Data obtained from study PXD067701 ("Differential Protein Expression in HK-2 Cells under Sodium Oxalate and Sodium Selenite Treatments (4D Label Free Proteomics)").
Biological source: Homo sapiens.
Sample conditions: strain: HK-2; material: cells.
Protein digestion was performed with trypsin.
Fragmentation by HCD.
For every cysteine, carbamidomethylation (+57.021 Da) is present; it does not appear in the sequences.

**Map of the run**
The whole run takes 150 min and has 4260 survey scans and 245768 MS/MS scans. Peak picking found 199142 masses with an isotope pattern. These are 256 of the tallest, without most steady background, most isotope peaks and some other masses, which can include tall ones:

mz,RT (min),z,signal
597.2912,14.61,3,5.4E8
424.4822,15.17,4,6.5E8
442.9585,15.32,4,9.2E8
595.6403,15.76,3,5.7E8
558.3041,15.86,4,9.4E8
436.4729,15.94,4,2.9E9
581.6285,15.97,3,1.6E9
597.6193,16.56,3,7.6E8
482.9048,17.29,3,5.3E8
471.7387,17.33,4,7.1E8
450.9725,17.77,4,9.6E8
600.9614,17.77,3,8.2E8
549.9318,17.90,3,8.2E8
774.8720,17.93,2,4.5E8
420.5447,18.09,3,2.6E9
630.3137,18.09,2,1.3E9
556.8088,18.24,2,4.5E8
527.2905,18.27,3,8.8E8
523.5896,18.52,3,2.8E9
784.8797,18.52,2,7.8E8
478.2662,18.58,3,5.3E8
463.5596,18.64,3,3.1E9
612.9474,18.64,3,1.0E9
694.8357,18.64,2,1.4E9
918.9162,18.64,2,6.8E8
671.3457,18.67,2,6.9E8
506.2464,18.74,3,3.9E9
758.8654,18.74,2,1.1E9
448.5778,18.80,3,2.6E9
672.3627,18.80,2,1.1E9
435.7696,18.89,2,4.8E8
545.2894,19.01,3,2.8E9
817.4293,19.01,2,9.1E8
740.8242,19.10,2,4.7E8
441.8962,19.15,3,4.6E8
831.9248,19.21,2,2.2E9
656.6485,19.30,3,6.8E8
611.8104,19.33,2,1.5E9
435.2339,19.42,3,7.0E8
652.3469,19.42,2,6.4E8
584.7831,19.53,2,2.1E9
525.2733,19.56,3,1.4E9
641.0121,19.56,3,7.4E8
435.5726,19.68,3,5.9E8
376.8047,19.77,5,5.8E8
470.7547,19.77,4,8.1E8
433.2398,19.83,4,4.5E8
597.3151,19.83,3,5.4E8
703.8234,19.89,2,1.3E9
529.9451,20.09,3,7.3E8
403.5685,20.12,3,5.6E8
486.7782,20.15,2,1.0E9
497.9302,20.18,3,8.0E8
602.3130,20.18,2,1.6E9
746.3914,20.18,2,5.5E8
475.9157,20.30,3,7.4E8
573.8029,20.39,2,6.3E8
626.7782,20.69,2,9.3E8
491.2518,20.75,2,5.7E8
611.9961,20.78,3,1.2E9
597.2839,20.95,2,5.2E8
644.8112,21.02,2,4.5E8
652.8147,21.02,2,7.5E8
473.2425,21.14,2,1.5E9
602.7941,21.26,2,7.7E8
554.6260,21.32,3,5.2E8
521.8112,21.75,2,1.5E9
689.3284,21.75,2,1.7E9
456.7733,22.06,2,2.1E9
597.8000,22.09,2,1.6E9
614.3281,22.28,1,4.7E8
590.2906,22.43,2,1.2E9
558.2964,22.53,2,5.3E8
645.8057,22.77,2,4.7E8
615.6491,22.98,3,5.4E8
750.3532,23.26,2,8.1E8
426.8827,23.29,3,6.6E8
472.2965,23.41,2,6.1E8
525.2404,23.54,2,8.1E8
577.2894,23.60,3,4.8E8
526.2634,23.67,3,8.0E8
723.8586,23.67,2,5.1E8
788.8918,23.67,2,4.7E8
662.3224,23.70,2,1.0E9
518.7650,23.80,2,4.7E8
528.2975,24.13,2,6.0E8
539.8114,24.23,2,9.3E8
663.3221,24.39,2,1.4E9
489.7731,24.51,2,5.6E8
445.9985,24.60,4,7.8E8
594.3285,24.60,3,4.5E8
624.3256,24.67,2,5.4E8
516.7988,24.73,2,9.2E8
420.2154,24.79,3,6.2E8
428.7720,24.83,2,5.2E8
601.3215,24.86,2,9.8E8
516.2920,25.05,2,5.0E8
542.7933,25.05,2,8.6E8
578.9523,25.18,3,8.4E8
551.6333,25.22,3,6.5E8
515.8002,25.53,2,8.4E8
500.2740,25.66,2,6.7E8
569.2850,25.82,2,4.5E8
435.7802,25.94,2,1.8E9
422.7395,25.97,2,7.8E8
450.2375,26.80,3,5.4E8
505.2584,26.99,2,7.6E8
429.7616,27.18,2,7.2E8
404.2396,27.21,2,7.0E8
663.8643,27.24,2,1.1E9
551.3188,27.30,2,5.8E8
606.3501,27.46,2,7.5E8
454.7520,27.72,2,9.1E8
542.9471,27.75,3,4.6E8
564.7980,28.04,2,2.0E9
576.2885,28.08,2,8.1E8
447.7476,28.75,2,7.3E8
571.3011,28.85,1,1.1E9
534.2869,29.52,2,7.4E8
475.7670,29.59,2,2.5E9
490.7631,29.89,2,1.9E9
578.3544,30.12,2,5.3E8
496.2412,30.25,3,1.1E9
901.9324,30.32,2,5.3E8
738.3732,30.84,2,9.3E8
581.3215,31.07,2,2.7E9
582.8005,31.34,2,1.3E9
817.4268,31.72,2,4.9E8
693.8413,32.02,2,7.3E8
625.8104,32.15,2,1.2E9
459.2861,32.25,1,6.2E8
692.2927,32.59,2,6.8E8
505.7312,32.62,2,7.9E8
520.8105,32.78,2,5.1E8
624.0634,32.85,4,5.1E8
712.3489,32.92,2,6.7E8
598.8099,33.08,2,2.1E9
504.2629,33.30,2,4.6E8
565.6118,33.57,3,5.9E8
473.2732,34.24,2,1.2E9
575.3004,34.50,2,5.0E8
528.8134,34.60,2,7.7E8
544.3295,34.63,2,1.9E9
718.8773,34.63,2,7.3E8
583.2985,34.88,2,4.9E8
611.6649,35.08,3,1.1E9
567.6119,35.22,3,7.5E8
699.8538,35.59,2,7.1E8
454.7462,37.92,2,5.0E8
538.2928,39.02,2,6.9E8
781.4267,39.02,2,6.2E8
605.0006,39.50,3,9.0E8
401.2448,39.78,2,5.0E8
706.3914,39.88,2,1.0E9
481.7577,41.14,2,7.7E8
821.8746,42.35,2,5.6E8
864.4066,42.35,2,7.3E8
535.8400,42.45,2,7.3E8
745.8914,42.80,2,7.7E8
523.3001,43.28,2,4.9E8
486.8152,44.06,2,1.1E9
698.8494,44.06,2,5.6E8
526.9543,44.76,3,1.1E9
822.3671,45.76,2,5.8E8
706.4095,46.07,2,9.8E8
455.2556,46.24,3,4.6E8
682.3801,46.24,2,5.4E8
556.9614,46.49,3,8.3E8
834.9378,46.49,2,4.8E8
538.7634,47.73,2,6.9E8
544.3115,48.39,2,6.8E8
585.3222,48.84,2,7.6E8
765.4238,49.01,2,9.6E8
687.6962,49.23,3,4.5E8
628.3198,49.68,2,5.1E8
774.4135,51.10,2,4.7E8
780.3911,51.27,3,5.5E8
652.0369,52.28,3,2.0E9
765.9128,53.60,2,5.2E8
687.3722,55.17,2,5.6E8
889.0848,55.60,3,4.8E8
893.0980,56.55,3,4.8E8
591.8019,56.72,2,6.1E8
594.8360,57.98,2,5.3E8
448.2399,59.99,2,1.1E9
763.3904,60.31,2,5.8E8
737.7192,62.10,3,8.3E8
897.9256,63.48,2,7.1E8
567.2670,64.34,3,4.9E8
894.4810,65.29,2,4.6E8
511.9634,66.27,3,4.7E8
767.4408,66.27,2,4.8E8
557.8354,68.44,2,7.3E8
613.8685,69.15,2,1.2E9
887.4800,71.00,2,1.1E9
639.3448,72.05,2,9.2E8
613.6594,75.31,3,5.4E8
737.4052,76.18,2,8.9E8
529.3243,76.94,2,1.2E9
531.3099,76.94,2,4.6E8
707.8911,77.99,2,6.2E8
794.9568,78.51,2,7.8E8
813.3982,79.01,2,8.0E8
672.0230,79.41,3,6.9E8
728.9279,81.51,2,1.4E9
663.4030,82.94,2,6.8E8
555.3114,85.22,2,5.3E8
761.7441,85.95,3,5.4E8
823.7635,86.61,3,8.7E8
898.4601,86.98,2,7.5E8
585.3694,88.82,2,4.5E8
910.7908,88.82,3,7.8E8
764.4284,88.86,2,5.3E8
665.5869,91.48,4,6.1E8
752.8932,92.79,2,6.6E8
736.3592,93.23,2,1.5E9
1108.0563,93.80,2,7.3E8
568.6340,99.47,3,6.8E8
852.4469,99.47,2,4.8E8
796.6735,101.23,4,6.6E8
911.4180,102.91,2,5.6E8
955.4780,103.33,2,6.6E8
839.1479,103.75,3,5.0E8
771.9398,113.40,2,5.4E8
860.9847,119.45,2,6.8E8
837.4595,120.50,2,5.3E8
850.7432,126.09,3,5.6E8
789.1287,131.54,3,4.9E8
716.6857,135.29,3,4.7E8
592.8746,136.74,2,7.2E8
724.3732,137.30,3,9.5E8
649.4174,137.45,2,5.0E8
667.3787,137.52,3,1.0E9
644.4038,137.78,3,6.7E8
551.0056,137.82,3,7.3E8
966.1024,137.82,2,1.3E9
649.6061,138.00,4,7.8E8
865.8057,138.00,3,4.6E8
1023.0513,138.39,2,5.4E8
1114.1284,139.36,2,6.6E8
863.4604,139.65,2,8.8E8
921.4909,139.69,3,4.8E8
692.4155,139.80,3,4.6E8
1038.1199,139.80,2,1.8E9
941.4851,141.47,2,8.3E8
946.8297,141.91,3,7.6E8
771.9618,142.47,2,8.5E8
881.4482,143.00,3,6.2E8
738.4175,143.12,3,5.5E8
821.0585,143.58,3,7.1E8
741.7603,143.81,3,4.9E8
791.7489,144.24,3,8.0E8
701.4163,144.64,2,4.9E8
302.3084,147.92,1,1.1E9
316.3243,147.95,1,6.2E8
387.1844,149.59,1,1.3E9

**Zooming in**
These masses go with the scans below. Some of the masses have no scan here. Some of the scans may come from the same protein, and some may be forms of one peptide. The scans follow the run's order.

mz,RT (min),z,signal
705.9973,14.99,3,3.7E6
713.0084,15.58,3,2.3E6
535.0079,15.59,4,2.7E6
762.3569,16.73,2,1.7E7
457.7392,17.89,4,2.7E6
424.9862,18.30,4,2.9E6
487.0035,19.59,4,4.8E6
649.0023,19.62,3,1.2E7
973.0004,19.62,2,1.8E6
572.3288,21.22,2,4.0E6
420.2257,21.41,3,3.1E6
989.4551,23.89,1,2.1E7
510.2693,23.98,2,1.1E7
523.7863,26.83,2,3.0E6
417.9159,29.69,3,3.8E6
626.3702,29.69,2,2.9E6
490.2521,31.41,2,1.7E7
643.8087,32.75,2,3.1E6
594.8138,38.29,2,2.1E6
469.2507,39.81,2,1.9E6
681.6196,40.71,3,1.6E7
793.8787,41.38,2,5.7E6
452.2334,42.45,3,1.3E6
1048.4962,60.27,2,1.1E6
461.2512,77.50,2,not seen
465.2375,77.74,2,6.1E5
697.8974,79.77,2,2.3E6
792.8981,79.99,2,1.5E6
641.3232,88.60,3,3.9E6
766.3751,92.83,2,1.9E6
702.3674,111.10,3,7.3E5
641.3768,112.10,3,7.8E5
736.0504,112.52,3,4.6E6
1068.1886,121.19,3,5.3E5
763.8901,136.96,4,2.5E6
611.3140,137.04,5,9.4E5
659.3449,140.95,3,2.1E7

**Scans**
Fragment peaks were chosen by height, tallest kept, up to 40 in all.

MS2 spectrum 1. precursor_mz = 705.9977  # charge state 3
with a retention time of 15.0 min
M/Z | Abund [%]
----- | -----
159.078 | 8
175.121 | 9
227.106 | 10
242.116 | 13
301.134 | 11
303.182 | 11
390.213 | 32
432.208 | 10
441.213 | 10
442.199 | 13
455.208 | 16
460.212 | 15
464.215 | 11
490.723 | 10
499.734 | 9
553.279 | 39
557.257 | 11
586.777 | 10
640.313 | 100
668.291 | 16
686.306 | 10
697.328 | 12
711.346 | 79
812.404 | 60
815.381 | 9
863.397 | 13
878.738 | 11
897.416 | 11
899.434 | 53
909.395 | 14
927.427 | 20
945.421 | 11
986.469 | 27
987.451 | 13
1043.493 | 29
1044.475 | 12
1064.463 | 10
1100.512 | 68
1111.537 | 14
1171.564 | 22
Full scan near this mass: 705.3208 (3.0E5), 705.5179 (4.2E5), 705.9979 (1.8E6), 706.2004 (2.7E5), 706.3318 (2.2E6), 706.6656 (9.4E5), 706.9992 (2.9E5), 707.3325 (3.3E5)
Identified fragments:
640.313 y6
711.346 y7
1100.512 y12
812.404 y8
899.434 y9
553.279 y5
390.213 y4
1043.493 y11
986.469 y10
1171.564 y13
927.427 y20-H2O++
668.291 b6-H2O
460.212 b4
442.199 b4-H2O
863.397 y19-H2O++
945.421 b9
557.257 b5
464.215 b9-H2O++
303.182 y3
227.106 internal-PE
441.213 y9-H2O++
686.306 b6
175.121 y1
499.734 b10-H2O++
159.078 internal-TG
Proposed peptide: EDKSPETGTAGGSSTASYSAGR (99%)

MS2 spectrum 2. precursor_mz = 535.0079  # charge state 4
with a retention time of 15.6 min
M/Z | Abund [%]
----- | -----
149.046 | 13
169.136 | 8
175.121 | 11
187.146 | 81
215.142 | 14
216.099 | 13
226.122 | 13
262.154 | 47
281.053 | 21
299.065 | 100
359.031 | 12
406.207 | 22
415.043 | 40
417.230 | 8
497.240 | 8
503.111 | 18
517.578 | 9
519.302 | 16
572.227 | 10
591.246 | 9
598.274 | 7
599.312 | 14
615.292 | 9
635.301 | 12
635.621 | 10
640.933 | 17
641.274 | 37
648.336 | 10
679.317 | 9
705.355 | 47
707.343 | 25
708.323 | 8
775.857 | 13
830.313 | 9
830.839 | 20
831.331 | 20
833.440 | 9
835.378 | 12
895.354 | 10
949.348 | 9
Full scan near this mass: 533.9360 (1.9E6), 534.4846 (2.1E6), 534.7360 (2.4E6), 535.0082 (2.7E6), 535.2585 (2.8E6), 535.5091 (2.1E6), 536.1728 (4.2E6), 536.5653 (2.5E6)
Identified fragments:
705.355 y7
707.343 y13++
406.207 y4
216.099 b2
775.857 y14++
175.121 y1
648.336 y6
679.317 y18+++
517.578 y14+++
833.440 y8
417.230 y8++
708.323 b12-NH3++
Proposed peptide: TNEEIHSESYNKGEISSGR (99%)

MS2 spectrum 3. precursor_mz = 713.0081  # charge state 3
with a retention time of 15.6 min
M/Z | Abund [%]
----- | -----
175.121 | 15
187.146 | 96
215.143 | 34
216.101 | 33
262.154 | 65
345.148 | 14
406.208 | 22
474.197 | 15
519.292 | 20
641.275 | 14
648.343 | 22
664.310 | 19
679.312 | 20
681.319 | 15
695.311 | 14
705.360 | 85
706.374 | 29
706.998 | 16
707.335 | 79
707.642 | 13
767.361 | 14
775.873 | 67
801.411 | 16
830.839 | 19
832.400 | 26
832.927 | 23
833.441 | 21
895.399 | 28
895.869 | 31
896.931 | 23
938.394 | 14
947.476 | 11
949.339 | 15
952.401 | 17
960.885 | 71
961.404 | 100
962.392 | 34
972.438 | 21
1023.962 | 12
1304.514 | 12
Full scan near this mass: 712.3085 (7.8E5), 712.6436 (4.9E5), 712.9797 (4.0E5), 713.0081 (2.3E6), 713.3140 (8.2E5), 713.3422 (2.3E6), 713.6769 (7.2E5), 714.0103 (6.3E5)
Same neutral mass as scan 2, in a different charge state and at about the same time. The peaks in common include scan 2's b2, y1, y4, y6, y7, y8, y13++ and y14++.
Identified fragments:
705.360 y7
707.335 y13++
775.873 y14++
216.101 b2
832.400 y15++
896.931 y16++
648.343 y6
406.208 y4
833.441 y8
519.292 y5
706.998 prec-H2O+++
175.121 y1
345.148 b3
767.361 y14-NH3++
1304.514 b11
947.476 y9
Proposed peptide: TNEEIHSESYNKGEISSGR (99%)

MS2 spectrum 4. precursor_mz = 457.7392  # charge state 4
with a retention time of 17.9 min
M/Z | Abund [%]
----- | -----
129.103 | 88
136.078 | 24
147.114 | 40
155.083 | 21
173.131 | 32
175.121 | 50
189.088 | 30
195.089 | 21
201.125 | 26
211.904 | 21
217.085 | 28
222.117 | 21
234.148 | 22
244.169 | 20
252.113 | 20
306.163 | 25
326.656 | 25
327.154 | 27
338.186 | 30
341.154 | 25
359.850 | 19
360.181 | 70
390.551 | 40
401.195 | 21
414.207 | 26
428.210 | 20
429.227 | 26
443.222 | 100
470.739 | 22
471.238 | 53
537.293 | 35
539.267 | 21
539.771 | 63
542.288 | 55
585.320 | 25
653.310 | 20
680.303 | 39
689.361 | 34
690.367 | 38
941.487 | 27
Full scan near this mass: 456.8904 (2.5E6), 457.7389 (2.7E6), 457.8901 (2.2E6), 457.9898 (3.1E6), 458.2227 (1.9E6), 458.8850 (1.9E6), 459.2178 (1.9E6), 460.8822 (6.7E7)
Identified fragments:
129.103 y1-H2O
360.181 y6++
471.238 y12+++
147.114 y1
173.131 a2
201.125 b2
234.148 y2
Proposed peptide: LSESLHVVDENKNESK (90%)

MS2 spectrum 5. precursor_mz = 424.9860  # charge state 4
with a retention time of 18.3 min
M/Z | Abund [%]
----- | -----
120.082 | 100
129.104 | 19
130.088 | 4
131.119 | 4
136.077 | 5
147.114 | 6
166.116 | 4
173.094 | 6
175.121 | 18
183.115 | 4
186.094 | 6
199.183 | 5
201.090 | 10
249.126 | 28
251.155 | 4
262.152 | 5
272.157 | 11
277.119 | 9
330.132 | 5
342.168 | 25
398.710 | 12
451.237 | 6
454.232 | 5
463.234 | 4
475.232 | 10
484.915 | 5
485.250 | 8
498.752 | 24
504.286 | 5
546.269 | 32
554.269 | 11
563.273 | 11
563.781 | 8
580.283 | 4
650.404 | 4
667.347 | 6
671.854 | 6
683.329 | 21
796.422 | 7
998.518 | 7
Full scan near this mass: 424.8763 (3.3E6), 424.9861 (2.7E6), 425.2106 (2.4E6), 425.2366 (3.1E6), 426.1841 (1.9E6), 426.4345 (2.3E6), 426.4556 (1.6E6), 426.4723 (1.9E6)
Identified fragments:
175.121 y1
998.518 y8
667.347 y5
671.854 y11++
451.237 y7++
136.077 immonium Y
262.152 y2
199.183 a2
504.286 y4
Proposed peptide: IIQSEKPPHYLESR (90%)

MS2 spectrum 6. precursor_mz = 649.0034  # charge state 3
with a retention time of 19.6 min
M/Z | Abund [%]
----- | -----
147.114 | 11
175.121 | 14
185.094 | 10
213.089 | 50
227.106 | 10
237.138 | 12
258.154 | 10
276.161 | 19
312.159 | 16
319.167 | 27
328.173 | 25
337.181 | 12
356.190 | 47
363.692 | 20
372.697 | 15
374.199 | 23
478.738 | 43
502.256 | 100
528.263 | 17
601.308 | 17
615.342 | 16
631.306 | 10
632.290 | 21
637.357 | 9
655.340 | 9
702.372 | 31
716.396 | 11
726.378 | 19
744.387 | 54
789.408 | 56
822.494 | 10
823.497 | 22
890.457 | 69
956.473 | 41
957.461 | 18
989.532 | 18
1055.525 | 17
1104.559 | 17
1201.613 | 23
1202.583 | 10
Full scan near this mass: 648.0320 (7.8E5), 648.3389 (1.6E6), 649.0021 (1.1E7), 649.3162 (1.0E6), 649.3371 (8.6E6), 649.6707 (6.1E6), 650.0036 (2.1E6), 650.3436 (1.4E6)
Identified fragments:
502.256 y4
890.457 y8
789.408 y7
744.387 b7
213.089 internal-PD
356.190 b3-H2O
478.738 b9++
956.473 b9
702.372 y6
328.173 b6-H2O++
374.199 b3
1201.613 y11
363.692 b7-H2O++
726.378 b7-H2O
276.161 y2
989.532 y9
601.308 y11++
1104.559 y10
615.342 y5
312.159 internal-PDV
372.697 b7++
237.138 b2
337.181 b6++
716.396 a7
147.114 y1
185.094 internal-PD-CO
227.106 internal-PE
655.340 b6-H2O
Proposed peptide: HVHPTTAPDVTSSLPEEK (99%)

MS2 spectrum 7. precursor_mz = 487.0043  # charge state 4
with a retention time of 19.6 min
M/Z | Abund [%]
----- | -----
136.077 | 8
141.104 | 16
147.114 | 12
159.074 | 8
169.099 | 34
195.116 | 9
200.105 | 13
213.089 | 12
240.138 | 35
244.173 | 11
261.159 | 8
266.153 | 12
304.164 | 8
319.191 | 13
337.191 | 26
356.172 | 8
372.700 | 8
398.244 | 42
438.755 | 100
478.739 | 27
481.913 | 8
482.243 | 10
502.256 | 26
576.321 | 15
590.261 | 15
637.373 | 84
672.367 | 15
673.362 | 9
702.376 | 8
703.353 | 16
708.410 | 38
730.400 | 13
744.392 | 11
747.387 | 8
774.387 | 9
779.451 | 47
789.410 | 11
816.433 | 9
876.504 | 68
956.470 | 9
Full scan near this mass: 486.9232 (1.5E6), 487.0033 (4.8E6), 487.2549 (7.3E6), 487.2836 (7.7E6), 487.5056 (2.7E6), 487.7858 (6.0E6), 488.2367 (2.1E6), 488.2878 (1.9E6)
The same neutral mass as scan 6, in a different charge state and at about the same time. Shared peaks include that scan's b7, b7++, b9, b9++, y1, y4, y6 and y7.
Identified fragments:
478.739 b9++
502.256 y4
147.114 y1
789.410 y7
744.392 b7
956.470 b9
481.913 b14+++
372.700 b7++
702.376 y6
Proposed peptide: HVHPTTAPDVTSSLPEEK (90%)

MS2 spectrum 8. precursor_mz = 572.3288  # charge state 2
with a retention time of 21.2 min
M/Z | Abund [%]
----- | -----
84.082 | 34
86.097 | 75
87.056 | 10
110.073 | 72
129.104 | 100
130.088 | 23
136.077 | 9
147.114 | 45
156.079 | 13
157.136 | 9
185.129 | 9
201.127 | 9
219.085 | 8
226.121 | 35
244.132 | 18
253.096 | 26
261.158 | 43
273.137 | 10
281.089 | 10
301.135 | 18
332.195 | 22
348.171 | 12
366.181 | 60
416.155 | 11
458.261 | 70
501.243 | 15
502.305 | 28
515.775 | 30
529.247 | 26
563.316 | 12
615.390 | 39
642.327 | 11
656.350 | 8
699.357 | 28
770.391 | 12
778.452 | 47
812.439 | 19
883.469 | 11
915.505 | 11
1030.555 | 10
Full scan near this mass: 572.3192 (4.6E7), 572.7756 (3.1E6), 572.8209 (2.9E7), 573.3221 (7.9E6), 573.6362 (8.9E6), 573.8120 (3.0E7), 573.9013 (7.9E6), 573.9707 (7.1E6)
Identified fragments:
86.097 immonium L/I
147.114 y1
84.082 immonium K-NH3
515.775 y9++
130.088 y1-NH3
770.391 b7
563.316 prec-H2O++
1030.555 y9
87.056 immonium N
185.129 b2
157.136 a2
656.350 b6
Proposed peptide: LAEQTLNNIK (65%) or something unlisted (35%)

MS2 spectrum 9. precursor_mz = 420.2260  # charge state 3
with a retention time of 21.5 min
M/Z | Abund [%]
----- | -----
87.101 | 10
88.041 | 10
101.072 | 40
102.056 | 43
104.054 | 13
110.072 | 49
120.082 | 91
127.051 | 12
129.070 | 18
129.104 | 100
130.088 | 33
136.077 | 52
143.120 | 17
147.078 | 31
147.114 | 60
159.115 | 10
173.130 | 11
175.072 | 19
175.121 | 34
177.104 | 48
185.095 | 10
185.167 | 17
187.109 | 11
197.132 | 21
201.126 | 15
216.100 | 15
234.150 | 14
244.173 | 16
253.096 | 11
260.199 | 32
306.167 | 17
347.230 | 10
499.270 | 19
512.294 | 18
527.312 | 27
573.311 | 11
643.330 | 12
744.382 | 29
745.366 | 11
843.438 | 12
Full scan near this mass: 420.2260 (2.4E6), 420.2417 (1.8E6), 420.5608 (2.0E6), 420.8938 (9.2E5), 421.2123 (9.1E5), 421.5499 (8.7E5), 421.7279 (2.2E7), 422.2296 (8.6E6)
Identified fragments:
129.104 y1-H2O
147.114 y1
110.072 immonium H
101.072 immonium Q
130.088 y1-NH3
260.199 y2
147.078 a2
744.382 y6
175.072 b2
512.294 y4
104.054 immonium M
843.438 y7
643.330 y5
88.041 immonium D
Proposed peptide: SSQLVTMHDLK (99%)

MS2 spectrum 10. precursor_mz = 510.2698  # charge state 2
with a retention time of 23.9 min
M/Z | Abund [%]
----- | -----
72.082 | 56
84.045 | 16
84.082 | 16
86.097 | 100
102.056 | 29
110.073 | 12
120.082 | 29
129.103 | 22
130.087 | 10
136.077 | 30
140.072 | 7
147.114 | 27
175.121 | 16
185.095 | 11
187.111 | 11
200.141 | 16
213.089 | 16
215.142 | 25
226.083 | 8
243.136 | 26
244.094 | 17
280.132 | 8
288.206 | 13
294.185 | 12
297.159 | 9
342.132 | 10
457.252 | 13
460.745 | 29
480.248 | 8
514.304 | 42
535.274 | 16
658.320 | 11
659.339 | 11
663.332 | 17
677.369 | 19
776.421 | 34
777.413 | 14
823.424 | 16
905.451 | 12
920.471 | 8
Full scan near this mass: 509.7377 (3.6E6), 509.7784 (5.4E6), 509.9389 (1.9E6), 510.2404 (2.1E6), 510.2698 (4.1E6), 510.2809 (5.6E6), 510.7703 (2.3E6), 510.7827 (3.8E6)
Identified fragments:
86.097 immonium L/I
72.082 immonium V
514.304 y4
136.077 immonium Y
102.056 a1
243.136 internal-EL
215.142 internal-EL-CO
677.369 y5
244.094 b2
84.045 immonium E-H2O
175.121 y1
288.206 y2
226.083 b2-H2O
Proposed peptide: ENVYPELR (99%)

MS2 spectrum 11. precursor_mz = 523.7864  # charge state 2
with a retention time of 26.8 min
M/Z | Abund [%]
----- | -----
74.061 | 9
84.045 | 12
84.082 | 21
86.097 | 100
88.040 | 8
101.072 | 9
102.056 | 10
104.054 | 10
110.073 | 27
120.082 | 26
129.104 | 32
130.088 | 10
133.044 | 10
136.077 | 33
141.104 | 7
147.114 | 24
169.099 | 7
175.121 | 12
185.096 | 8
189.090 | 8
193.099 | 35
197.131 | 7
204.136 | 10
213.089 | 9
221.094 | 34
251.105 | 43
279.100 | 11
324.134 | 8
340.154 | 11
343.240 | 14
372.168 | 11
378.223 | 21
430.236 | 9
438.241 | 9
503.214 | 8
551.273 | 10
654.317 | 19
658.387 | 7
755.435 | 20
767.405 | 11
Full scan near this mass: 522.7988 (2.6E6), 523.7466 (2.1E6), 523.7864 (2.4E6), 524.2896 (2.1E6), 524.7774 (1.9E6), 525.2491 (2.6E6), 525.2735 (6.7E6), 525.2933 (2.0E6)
Identified fragments:
86.097 immonium L/I
193.099 a2
221.094 b2
136.077 immonium Y
129.104 y1-H2O
147.114 y1
378.223 y7++
84.082 immonium K-NH3
755.435 y7
343.240 y3
130.088 y1-NH3
185.096 internal-PS
88.040 immonium D
141.104 internal-AP-CO
169.099 internal-AP
658.387 y6
197.131 internal-PV
Proposed peptide: GYAPSDLPVK (99%)

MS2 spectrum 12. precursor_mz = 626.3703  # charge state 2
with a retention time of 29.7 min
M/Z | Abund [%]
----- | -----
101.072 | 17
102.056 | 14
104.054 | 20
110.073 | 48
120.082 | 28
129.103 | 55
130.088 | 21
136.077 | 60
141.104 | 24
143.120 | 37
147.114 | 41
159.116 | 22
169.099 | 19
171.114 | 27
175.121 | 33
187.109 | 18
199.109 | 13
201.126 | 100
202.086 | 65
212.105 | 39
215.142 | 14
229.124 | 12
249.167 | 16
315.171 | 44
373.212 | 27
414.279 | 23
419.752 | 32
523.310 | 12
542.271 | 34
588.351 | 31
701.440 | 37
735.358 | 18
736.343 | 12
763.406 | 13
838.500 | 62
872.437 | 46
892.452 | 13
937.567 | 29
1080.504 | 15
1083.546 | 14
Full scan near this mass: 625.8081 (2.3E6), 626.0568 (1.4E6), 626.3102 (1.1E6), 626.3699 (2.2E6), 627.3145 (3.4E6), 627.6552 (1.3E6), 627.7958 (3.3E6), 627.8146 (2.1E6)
Identified fragments:
201.126 b2
838.500 y7
129.103 y1-H2O
110.073 immonium H
315.171 b3
147.114 y1
701.440 y6
419.752 y7++
937.567 y8
130.088 y1-NH3
Proposed peptide: SINVHGDLLRK (99%)

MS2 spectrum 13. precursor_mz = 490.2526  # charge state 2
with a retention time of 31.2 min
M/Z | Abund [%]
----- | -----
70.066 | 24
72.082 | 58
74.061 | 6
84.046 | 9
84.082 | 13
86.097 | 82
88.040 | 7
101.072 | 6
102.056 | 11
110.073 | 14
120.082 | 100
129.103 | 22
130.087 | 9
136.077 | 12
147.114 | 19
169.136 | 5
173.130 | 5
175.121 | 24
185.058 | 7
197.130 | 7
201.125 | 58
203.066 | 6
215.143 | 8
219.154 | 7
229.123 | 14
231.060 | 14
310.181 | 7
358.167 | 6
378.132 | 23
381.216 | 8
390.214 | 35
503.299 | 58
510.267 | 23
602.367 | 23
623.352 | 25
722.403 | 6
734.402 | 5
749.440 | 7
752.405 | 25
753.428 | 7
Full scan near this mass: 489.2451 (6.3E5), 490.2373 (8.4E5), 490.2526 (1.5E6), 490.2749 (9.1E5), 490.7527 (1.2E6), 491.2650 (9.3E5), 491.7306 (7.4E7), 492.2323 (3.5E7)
Identified fragments:
120.082 immonium F
86.097 immonium L/I
503.299 y5
72.082 immonium V
390.214 y4
175.121 y1
378.132 b3
602.367 y6
231.060 b2
88.040 a1
749.440 y7
203.066 a2
Proposed peptide: DDFVLGSAR (99%)

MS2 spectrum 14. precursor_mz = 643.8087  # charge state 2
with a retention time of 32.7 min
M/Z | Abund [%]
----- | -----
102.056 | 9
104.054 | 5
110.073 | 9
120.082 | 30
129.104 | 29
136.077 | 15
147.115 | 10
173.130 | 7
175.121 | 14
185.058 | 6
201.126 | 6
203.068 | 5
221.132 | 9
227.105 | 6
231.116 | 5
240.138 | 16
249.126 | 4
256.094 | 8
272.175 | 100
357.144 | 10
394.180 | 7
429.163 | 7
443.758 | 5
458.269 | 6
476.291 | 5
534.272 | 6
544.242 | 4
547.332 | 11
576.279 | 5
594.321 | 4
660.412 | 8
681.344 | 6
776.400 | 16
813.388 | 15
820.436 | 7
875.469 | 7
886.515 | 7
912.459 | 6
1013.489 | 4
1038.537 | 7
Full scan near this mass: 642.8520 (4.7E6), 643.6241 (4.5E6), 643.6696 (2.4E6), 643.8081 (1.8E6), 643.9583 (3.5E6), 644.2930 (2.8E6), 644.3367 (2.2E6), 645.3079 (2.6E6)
Identified fragments:
129.104 y1-H2O
136.077 immonium Y
813.388 y7
147.115 y1
357.144 b4-H2O
256.094 b3-H2O
912.459 y8
185.058 b2-H2O
203.068 b2
104.054 immonium M
Proposed peptide: DSATVSGYDIMK (90%)

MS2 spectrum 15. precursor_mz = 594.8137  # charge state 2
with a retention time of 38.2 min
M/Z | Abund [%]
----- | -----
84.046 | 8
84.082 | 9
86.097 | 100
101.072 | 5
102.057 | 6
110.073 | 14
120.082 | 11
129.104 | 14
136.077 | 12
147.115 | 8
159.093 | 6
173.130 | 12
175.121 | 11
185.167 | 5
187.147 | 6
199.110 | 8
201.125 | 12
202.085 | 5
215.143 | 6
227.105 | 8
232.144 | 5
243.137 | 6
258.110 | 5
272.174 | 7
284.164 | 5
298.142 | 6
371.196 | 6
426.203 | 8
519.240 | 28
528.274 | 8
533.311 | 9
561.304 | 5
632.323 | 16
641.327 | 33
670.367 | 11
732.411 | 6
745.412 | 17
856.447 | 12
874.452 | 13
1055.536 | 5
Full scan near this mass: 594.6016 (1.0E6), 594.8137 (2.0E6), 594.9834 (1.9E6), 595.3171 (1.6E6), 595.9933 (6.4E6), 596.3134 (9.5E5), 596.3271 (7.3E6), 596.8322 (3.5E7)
Identified fragments:
86.097 immonium L/I
519.240 y4
745.412 y6
632.323 y5
874.452 y7
856.447 y7-H2O
173.130 internal-SL-CO
201.125 internal-SL
175.121 y1
426.203 b5-H2O
84.046 immonium E-H2O
215.143 internal-LE-CO
243.137 internal-LE
102.057 immonium E
202.085 b3
Proposed peptide: GGSLEIIPCSR (99%)

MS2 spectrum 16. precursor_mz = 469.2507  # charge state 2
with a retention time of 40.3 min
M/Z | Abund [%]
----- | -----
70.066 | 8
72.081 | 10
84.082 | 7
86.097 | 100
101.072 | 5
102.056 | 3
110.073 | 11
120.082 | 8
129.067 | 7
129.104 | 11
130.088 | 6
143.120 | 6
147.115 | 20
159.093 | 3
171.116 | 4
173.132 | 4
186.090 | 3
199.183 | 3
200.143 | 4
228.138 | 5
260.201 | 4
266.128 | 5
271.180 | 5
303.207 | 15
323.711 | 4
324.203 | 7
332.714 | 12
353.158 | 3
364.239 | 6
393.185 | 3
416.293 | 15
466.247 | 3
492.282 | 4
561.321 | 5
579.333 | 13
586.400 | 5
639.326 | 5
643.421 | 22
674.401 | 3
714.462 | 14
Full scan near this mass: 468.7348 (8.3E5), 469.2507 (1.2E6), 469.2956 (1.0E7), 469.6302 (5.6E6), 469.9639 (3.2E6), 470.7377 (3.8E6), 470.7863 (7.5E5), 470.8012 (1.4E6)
Identified fragments:
86.097 immonium L/I
147.115 y1
129.104 y1-H2O
72.081 immonium V
120.082 immonium F
129.067 b2
84.082 immonium K-NH3
130.088 y1-NH3
143.120 internal-GL-CO
101.072 a2
228.138 internal-GGL
639.326 y5
171.116 internal-GL
186.090 b3
393.185 y3
Proposed peptide: AGGLFVMDK (65%) or something unlisted (35%)

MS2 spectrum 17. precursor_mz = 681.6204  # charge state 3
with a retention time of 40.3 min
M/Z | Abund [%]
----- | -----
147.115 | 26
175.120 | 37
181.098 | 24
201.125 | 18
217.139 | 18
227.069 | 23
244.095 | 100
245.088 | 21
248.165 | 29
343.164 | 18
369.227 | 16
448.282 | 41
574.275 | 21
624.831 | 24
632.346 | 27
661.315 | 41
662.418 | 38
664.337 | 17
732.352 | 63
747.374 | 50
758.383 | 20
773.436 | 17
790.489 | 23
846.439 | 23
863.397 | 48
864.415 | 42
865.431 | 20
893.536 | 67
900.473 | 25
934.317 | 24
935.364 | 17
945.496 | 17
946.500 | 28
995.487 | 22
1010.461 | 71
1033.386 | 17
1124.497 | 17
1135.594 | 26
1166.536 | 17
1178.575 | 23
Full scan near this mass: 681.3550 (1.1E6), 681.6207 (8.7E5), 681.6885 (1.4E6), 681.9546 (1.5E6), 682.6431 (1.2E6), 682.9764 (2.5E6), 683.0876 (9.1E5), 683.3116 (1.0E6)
Identified fragments:
1010.461 y8
732.352 y6
863.397 y7
661.315 y5
175.120 y1
934.317 b9
574.275 y4
1033.386 b10
1166.536 y10
Proposed peptide: CPSDECGAGVFMASHFDR (90%)

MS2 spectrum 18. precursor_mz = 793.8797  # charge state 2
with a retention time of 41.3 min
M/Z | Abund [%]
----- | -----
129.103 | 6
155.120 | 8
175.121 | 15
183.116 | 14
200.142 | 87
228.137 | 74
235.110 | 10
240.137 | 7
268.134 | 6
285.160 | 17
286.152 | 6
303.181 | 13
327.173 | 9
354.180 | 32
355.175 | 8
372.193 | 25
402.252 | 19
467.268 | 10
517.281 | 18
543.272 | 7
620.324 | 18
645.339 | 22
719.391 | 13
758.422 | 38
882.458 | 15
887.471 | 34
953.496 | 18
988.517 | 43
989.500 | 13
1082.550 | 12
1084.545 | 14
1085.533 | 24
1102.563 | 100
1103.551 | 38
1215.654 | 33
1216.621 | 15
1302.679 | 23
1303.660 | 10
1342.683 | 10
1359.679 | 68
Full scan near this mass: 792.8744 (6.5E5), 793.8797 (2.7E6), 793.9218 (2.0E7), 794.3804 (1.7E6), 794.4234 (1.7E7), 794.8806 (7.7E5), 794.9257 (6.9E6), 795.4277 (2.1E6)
Identified fragments:
620.324 y6
953.496 y9
175.121 y1
882.458 y8
719.391 y7
1082.550 y10
235.110 a2
Proposed peptide: DFNQEAYVGGTMVR (90%)

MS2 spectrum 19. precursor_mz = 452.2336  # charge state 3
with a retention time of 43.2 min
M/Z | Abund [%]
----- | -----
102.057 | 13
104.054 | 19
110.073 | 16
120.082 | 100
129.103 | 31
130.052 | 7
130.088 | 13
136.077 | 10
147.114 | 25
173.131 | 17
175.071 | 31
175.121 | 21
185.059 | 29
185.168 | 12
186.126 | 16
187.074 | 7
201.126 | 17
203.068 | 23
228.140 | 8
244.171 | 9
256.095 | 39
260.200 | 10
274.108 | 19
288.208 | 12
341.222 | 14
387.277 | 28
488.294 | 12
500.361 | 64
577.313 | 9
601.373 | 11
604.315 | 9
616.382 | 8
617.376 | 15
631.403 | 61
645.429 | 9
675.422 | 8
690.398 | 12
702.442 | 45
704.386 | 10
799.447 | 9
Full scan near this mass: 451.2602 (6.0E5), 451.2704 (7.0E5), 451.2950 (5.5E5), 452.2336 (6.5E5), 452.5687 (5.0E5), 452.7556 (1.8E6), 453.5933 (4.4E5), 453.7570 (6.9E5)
Identified fragments:
120.082 immonium F
129.103 y1-H2O
147.114 y1
341.222 y3
102.057 immonium E
130.088 y1-NH3
488.294 y4
244.171 y2
604.315 y10++
616.382 y5
Proposed peptide: FGEEEFKFPPK (95%)

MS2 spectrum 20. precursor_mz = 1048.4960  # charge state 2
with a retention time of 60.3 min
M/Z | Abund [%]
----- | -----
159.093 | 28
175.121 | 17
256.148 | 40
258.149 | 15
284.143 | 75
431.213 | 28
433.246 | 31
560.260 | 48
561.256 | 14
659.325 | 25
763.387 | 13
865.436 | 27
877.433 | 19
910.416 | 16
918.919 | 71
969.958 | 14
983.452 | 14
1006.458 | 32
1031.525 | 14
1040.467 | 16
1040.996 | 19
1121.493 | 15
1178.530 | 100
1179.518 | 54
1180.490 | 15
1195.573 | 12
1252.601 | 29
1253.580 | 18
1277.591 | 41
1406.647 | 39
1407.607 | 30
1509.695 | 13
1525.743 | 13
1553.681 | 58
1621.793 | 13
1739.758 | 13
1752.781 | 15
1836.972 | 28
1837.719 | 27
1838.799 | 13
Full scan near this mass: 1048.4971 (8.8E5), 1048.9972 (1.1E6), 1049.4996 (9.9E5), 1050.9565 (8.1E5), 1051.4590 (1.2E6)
Identified fragments:
1178.530 y11
284.143 internal-PW
918.919 y16++
1553.681 y14
560.260 internal-PWFE
1277.591 y12
256.148 internal-PW-CO
1406.647 y13
1006.458 y9
433.246 y4
159.093 immonium W
431.213 internal-PWF
659.325 y6-NH3
877.433 y8
910.416 y16-NH3++
1121.493 y10
258.149 y2-NH3
561.256 y10++
763.387 y7
1739.758 y15
Proposed peptide: MKPWFEVGDENSGWSAQK (99%)

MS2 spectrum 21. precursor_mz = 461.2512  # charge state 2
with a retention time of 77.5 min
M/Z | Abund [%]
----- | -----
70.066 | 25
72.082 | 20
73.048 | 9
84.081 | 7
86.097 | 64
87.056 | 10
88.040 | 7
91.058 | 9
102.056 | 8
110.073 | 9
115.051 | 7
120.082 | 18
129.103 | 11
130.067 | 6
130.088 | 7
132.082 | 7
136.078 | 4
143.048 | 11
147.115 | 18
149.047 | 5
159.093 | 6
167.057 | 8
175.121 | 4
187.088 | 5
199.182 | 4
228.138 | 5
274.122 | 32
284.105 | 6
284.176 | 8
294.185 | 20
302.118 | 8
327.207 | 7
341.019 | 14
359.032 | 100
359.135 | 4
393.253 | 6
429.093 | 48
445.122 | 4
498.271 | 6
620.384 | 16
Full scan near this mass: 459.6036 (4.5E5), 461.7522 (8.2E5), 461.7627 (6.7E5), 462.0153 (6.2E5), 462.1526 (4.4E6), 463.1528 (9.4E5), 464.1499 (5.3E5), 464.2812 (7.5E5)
Identified fragments:
86.097 immonium L/I
274.122 a2
294.185 y2
72.082 immonium V
147.115 y1
120.082 immonium F
620.384 y5
129.103 y1-H2O
87.056 immonium N
302.118 b2
88.040 a1
84.081 immonium K-NH3
130.088 y1-NH3
327.207 internal-LNV
393.253 y3
284.105 b2-H2O
159.093 immonium W
228.138 internal-LN
Proposed peptide: DWLNVFK (50%) or DWNLVFK (10%) or something unlisted (40%)
Different peptides fit this precursor.

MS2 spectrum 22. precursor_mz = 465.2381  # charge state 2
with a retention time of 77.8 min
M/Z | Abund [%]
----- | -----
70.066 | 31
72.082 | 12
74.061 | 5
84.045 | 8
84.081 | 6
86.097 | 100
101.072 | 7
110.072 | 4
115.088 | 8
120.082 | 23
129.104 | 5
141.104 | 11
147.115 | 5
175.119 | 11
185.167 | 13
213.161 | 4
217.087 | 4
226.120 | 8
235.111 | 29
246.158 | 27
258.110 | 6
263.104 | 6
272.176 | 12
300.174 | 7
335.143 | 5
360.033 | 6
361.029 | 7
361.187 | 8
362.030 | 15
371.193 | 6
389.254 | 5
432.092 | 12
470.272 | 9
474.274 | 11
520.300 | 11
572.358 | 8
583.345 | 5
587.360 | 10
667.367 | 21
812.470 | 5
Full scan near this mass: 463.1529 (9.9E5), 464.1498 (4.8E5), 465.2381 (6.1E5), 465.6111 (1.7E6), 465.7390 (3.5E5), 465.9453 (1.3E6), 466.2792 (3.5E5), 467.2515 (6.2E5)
Identified fragments:
86.097 immonium L/I
235.111 a2
120.082 immonium F
667.367 y5
175.119 y1
520.300 y4
263.104 b2
389.254 y3
74.061 immonium T
Proposed peptide: DFFMTLR (60%) or something unlisted (40%)

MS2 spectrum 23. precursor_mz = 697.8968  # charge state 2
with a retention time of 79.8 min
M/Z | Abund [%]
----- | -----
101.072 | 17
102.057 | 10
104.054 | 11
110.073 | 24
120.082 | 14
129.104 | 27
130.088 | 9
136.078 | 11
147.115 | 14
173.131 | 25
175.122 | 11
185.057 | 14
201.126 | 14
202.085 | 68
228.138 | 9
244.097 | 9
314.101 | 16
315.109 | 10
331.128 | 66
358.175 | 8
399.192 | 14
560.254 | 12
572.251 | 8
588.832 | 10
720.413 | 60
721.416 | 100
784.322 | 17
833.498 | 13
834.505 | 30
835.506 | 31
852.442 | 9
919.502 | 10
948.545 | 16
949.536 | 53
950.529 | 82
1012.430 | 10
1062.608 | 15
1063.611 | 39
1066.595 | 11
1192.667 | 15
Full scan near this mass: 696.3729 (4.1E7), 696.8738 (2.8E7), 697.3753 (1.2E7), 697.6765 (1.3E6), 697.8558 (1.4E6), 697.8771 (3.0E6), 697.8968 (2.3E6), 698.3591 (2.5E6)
Identified fragments:
129.104 y1-H2O
173.131 a2
101.072 immonium Q
147.115 y1
120.082 immonium F
201.126 b2
1066.595 y9
588.832 y10-H2O++
130.088 y1-NH3
Proposed peptide: TVQFVQGIFVEK (30%) or something unlisted (70%)

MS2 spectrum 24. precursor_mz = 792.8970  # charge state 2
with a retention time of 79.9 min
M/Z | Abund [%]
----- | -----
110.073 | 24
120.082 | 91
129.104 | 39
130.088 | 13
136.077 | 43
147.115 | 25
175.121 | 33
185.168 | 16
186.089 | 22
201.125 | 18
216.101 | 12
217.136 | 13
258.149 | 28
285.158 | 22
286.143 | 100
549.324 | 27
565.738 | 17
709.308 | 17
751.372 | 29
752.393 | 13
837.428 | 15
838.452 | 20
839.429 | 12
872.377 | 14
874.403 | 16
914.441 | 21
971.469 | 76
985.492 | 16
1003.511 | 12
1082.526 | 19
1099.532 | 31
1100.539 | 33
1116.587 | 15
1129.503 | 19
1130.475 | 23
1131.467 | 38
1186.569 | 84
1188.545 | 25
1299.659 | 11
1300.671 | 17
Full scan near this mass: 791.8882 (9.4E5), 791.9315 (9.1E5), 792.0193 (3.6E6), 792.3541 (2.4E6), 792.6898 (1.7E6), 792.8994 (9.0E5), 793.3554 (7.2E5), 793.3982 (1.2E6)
Identified fragments:
286.143 b3
120.082 immonium F
1186.569 y10
971.469 y8
136.077 immonium Y
1100.539 y9 isotope
175.121 y1
1099.532 y9
751.372 y6
258.149 a3
549.324 y4
186.089 internal-QG
914.441 y7
201.125 internal-LS
1300.671 y11 isotope
216.101 internal-SQ
1299.659 y11
Proposed peptide: DGLLSQGYSDFINR (99%)

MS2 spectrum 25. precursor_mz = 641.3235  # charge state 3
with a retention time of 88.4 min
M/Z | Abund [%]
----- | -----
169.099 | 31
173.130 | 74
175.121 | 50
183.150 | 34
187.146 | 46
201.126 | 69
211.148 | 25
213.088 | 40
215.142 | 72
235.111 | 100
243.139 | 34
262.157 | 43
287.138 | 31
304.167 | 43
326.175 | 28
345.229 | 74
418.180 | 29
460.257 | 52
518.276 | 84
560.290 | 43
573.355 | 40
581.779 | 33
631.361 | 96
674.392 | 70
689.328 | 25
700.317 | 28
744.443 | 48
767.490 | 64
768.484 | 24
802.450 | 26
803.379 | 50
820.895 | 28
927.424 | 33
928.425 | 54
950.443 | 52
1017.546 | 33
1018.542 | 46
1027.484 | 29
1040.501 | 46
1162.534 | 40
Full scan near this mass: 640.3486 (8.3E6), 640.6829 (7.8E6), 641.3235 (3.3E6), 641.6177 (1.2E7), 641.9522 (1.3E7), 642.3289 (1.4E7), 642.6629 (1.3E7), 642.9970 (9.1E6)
Identified fragments:
928.425 y7
175.121 y1
304.167 y2
1162.534 y9
581.779 y9++
287.138 y2-NH3
169.099 b2
820.895 y13++
Proposed peptide: APIIMSFPHFYQADER (90%)

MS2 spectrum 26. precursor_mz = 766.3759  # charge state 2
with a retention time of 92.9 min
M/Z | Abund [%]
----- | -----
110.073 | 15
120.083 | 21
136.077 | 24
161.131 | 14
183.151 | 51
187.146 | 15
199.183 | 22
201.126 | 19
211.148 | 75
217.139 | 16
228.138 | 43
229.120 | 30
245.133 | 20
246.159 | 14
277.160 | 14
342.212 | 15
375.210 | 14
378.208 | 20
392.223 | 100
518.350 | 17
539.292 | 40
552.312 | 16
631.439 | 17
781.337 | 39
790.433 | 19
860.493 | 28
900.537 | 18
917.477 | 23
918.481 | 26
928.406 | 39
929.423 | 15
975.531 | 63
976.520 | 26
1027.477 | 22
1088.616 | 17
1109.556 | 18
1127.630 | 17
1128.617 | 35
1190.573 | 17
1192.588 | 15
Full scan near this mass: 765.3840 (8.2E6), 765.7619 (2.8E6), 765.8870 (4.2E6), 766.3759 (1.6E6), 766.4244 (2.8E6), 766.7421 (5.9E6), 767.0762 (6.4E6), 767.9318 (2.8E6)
Identified fragments:
928.406 y7
781.337 y6
229.120 b2
918.481 b8-H2O isotope
136.077 immonium Y
917.477 b8-H2O
1027.477 y8
120.083 immonium F
201.126 a2
Proposed peptide: EVLYVFPSDFCR (60%) or something unlisted (40%)

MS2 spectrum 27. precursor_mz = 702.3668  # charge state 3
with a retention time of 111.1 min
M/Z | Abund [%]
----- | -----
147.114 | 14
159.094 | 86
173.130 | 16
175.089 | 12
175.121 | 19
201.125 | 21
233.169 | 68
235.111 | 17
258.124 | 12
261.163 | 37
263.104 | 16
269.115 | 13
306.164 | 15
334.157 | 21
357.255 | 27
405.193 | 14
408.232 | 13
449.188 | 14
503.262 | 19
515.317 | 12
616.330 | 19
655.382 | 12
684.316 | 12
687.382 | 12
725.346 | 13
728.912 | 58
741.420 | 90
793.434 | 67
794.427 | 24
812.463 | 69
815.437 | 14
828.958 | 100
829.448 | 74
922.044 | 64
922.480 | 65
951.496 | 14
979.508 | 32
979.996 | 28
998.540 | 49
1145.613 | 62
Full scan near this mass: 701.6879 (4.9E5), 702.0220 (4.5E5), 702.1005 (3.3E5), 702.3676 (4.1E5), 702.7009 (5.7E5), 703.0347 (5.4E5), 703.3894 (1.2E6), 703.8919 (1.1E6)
Identified fragments:
828.958 y14++
159.094 immonium W
793.434 y13++
728.912 y12++
979.508 y16++
175.121 y1
503.262 y4
235.111 a2
263.104 b2
815.437 y7
449.188 b3
408.232 y7++
655.382 y11++
687.382 y6
Proposed peptide: FDWAEFRPIQQALAQER (99%)

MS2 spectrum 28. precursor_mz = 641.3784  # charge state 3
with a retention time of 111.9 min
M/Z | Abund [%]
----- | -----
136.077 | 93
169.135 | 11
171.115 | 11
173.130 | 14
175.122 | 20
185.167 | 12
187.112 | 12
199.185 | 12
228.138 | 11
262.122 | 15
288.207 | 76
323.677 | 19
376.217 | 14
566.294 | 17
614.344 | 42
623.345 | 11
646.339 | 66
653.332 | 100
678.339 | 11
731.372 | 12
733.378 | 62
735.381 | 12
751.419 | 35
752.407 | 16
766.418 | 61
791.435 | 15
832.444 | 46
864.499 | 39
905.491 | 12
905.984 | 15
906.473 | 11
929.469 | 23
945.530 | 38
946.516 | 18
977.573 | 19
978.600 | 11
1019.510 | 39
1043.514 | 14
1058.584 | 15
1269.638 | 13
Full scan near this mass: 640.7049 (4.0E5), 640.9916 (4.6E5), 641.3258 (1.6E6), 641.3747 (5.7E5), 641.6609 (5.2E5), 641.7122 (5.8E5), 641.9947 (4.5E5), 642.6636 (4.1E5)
Identified fragments:
646.339 y6
733.378 y7
832.444 y8
864.499 b8
945.530 y9
751.419 b7
175.122 y1
323.677 y6++
977.573 b9
1058.584 y10
171.115 b2
623.345 b6
Proposed peptide: LGPQVQQIILVSPMGVSR (99%)

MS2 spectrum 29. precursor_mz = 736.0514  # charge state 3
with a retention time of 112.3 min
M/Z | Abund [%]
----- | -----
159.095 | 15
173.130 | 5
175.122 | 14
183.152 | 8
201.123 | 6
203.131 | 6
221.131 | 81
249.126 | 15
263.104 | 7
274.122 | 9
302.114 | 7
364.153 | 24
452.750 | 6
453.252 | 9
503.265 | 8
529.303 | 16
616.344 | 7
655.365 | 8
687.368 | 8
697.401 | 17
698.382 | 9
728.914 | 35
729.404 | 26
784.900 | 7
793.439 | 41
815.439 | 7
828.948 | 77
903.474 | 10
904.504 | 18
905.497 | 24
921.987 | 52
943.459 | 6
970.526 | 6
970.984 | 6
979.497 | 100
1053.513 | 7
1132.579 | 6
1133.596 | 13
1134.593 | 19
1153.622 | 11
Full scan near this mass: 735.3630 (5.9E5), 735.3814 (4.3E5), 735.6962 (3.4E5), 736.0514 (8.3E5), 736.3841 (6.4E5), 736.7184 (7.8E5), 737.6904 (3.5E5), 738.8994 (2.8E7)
Relative to scan 27, this peptide measures about 101.05 Da heavier. Shared peaks include scan 27's y1, y4, y6, y7, y12++, y13++, y14++ and y16++. Shifted by that mass: scan 27's b2 to 364.153 (b3 here).
Identified fragments:
979.497 y16++
221.131 a2
828.948 y14++
921.987 y15++
793.439 y13++
728.914 y12++
364.153 b3
249.126 b2
175.122 y1
1153.622 y10
274.122 internal-DW-CO
687.368 y6
503.265 y4
655.365 y11++
302.114 internal-DW
616.344 y5
263.104 internal-FD
815.439 y7
784.900 y13-NH3++
970.984 y16-NH3++
943.459 b16-NH3++
Proposed peptide: TFDWAEFRPIQQALAQER (99%)

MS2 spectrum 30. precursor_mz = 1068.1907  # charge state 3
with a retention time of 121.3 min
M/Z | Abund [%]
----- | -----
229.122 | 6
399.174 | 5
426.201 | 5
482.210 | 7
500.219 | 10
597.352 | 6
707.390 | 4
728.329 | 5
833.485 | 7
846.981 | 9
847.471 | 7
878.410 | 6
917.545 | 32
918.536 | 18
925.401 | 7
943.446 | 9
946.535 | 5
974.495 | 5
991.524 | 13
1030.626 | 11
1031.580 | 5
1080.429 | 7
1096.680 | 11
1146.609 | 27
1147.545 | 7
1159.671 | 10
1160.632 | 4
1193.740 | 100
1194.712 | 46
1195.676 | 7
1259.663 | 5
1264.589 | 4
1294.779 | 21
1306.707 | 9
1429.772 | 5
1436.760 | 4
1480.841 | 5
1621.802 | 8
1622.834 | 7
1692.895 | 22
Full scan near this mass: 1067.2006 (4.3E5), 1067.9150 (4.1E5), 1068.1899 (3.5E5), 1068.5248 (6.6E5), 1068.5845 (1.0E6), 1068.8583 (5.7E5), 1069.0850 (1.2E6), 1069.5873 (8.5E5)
Identified fragments:
917.545 y9
1030.626 y10
1159.671 y11
1306.707 y12
1621.802 y15
707.390 y7
Proposed peptide: SEEKDECAMISTSIGEEFELPISSATTIK (60%) or something unlisted (40%)

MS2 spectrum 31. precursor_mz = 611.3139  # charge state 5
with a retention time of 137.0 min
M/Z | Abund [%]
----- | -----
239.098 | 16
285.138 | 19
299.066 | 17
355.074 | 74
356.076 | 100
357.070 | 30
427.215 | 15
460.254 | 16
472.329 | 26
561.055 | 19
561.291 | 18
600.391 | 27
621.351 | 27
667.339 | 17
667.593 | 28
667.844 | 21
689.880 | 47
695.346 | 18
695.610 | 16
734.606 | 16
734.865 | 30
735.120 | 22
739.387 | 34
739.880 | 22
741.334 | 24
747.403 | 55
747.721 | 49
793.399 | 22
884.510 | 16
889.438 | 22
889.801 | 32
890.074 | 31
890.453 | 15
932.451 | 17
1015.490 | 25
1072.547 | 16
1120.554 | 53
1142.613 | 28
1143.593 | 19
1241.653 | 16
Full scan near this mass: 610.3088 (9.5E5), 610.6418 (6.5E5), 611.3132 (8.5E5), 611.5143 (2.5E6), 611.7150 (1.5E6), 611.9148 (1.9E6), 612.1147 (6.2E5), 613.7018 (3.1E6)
Identified fragments:
1120.554 y18++
739.387 y12++
1142.613 y9
600.391 y5
472.329 y4
1015.490 y16++
889.438 y22+++
932.451 y23+++
1241.653 y10
460.254 y11+++
884.510 y7
Proposed peptide: VGTEAAFHPIEEYMVHVEEHFQLLAR (90%)

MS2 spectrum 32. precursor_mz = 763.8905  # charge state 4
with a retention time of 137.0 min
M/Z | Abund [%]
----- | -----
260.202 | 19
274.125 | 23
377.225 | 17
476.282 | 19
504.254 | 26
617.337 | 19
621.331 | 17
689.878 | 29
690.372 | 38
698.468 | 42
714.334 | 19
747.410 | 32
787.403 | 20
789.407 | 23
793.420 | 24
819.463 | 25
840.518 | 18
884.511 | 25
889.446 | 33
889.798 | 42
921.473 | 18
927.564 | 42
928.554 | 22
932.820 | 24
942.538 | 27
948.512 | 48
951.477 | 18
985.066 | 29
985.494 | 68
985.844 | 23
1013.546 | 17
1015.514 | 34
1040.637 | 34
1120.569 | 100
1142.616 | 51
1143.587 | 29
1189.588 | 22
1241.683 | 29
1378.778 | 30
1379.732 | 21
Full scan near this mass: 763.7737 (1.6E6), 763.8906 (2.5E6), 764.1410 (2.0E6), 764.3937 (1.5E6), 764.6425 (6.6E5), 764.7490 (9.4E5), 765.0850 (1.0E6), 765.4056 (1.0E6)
The same neutral mass as scan 31, at another charge and at about the same time. Shared peaks include that scan's y7, y9, y18++ and y22+++.
Identified fragments:
1120.569 y18++
1142.616 y9
889.446 y22+++
1241.683 y10
689.878 y11++
884.511 y7
621.331 y10++
1013.546 y8
Proposed peptide: VGTEAAFHPIEEYMVHVEEHFQLLAR (90%)

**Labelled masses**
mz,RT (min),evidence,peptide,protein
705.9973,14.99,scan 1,EDKSPETGTAGGSSTASYSAGR,BOD1L1
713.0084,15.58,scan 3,TNEEIHSESYNKGEISSGR,BOD1L1
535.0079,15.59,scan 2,TNEEIHSESYNKGEISSGR,BOD1L1
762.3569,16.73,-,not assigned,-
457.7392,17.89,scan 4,LSESLHVVDENKNESK,BOD1L1
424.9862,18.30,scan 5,IIQSEKPPHYLESR,IDE
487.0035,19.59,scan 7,HVHPTTAPDVTSSLPEEK,MPRIP
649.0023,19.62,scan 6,HVHPTTAPDVTSSLPEEK,MPRIP
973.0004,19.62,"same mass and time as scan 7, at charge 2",HVHPTTAPDVTSSLPEEK,MPRIP
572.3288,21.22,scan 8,LAEQTLNNIK (uncertain),"DDX1, if the peptide is right"
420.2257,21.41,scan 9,SSQLVTMHDLK,GTF3C5
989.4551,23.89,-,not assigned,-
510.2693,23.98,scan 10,ENVYPELR,GALNT2
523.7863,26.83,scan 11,GYAPSDLPVK,GTF3C5
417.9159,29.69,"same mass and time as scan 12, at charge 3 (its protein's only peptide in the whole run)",SINVHGDLLRK,EXPH5 (rests on one peptide)
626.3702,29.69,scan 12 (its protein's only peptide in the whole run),SINVHGDLLRK,EXPH5 (rests on one peptide)
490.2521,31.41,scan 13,DDFVLGSAR,PRAF2
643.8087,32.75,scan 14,DSATVSGYDIMK,MPRIP
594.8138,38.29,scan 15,GGSLEIIPCSR,GALNT2
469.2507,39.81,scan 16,AGGLFVMDK (uncertain),"GALNT2, if the peptide is right"
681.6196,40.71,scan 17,CPSDECGAGVFMASHFDR,RPS27A
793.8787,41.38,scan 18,DFNQEAYVGGTMVR,GALNT2
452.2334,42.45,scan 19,FGEEEFKFPPK,DDX1
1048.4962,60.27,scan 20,MKPWFEVGDENSGWSAQK,USO1
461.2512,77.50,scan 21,DWLNVFK (uncertain),-
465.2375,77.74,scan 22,DFFMTLR (uncertain),"VPS16, if the peptide is right"
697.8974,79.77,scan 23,TVQFVQGIFVEK (only a guess),"RAP1B (or a close relative), if the peptide is right"
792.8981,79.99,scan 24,DGLLSQGYSDFINR,DDX1
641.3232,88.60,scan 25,APIIMSFPHFYQADER,SCARB2
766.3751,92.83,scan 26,EVLYVFPSDFCR (uncertain),"SCARB2, if the peptide is right"
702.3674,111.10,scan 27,FDWAEFRPIQQALAQER,MPRIP
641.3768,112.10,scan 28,LGPQVQQIILVSPMGVSR,USO1
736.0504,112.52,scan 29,TFDWAEFRPIQQALAQER,MPRIP
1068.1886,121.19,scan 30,SEEKDECAMISTSIGEEFELPISSATTIK (uncertain),"BOD1L1, if the peptide is right"
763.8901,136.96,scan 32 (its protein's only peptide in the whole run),VGTEAAFHPIEEYMVHVEEHFQLLAR,FUT8 (rests on one peptide)
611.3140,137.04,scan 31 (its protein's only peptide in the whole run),VGTEAAFHPIEEYMVHVEEHFQLLAR,FUT8 (rests on one peptide)
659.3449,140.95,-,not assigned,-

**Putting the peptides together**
- Scans 1, 2, 3 and 4: 3 peptides of Biorientation of chromosomes in cell division protein 1-like 1 (BOD1L1, Q8NFC6). These scans cover residues 634-649, 2472-2493 and 2724-2742 of its 3051 residues. Scan 30 may belong here too.
- Scans 6, 7, 14, 27 and 29: 4 peptides of Myosin phosphatase Rho-interacting protein (MPRIP, Q6WCQ1). These scans cover residues 481-498, 542-559 and 979-990 of its 1025 residues.
- Scans 9 and 11: 2 peptides of General transcription factor 3C polypeptide 5 (GTF3C5, Q9Y5Q8). These scans cover residues 330-339 and 357-367 of its 519 residues.
- Scans 10, 15 and 18: 3 peptides of Polypeptide N-acetylgalactosaminyltransferase 2 (GALNT2, Q10471). These scans cover residues 80-93, 346-356 and 431-438 of its 571 residues. Scan 16 may belong here too.
- Scans 19 and 24: 2 peptides of ATP-dependent RNA helicase DDX1 (DDX1, Q92499). These scans cover residues 242-252 and 373-386 of its 740 residues. Scan 8 may belong here too.
- Scans 20 and 28: 2 peptides of General vesicular transport factor p115 (USO1, O60763). These scans cover residues 153-170 and 259-276 of its 962 residues.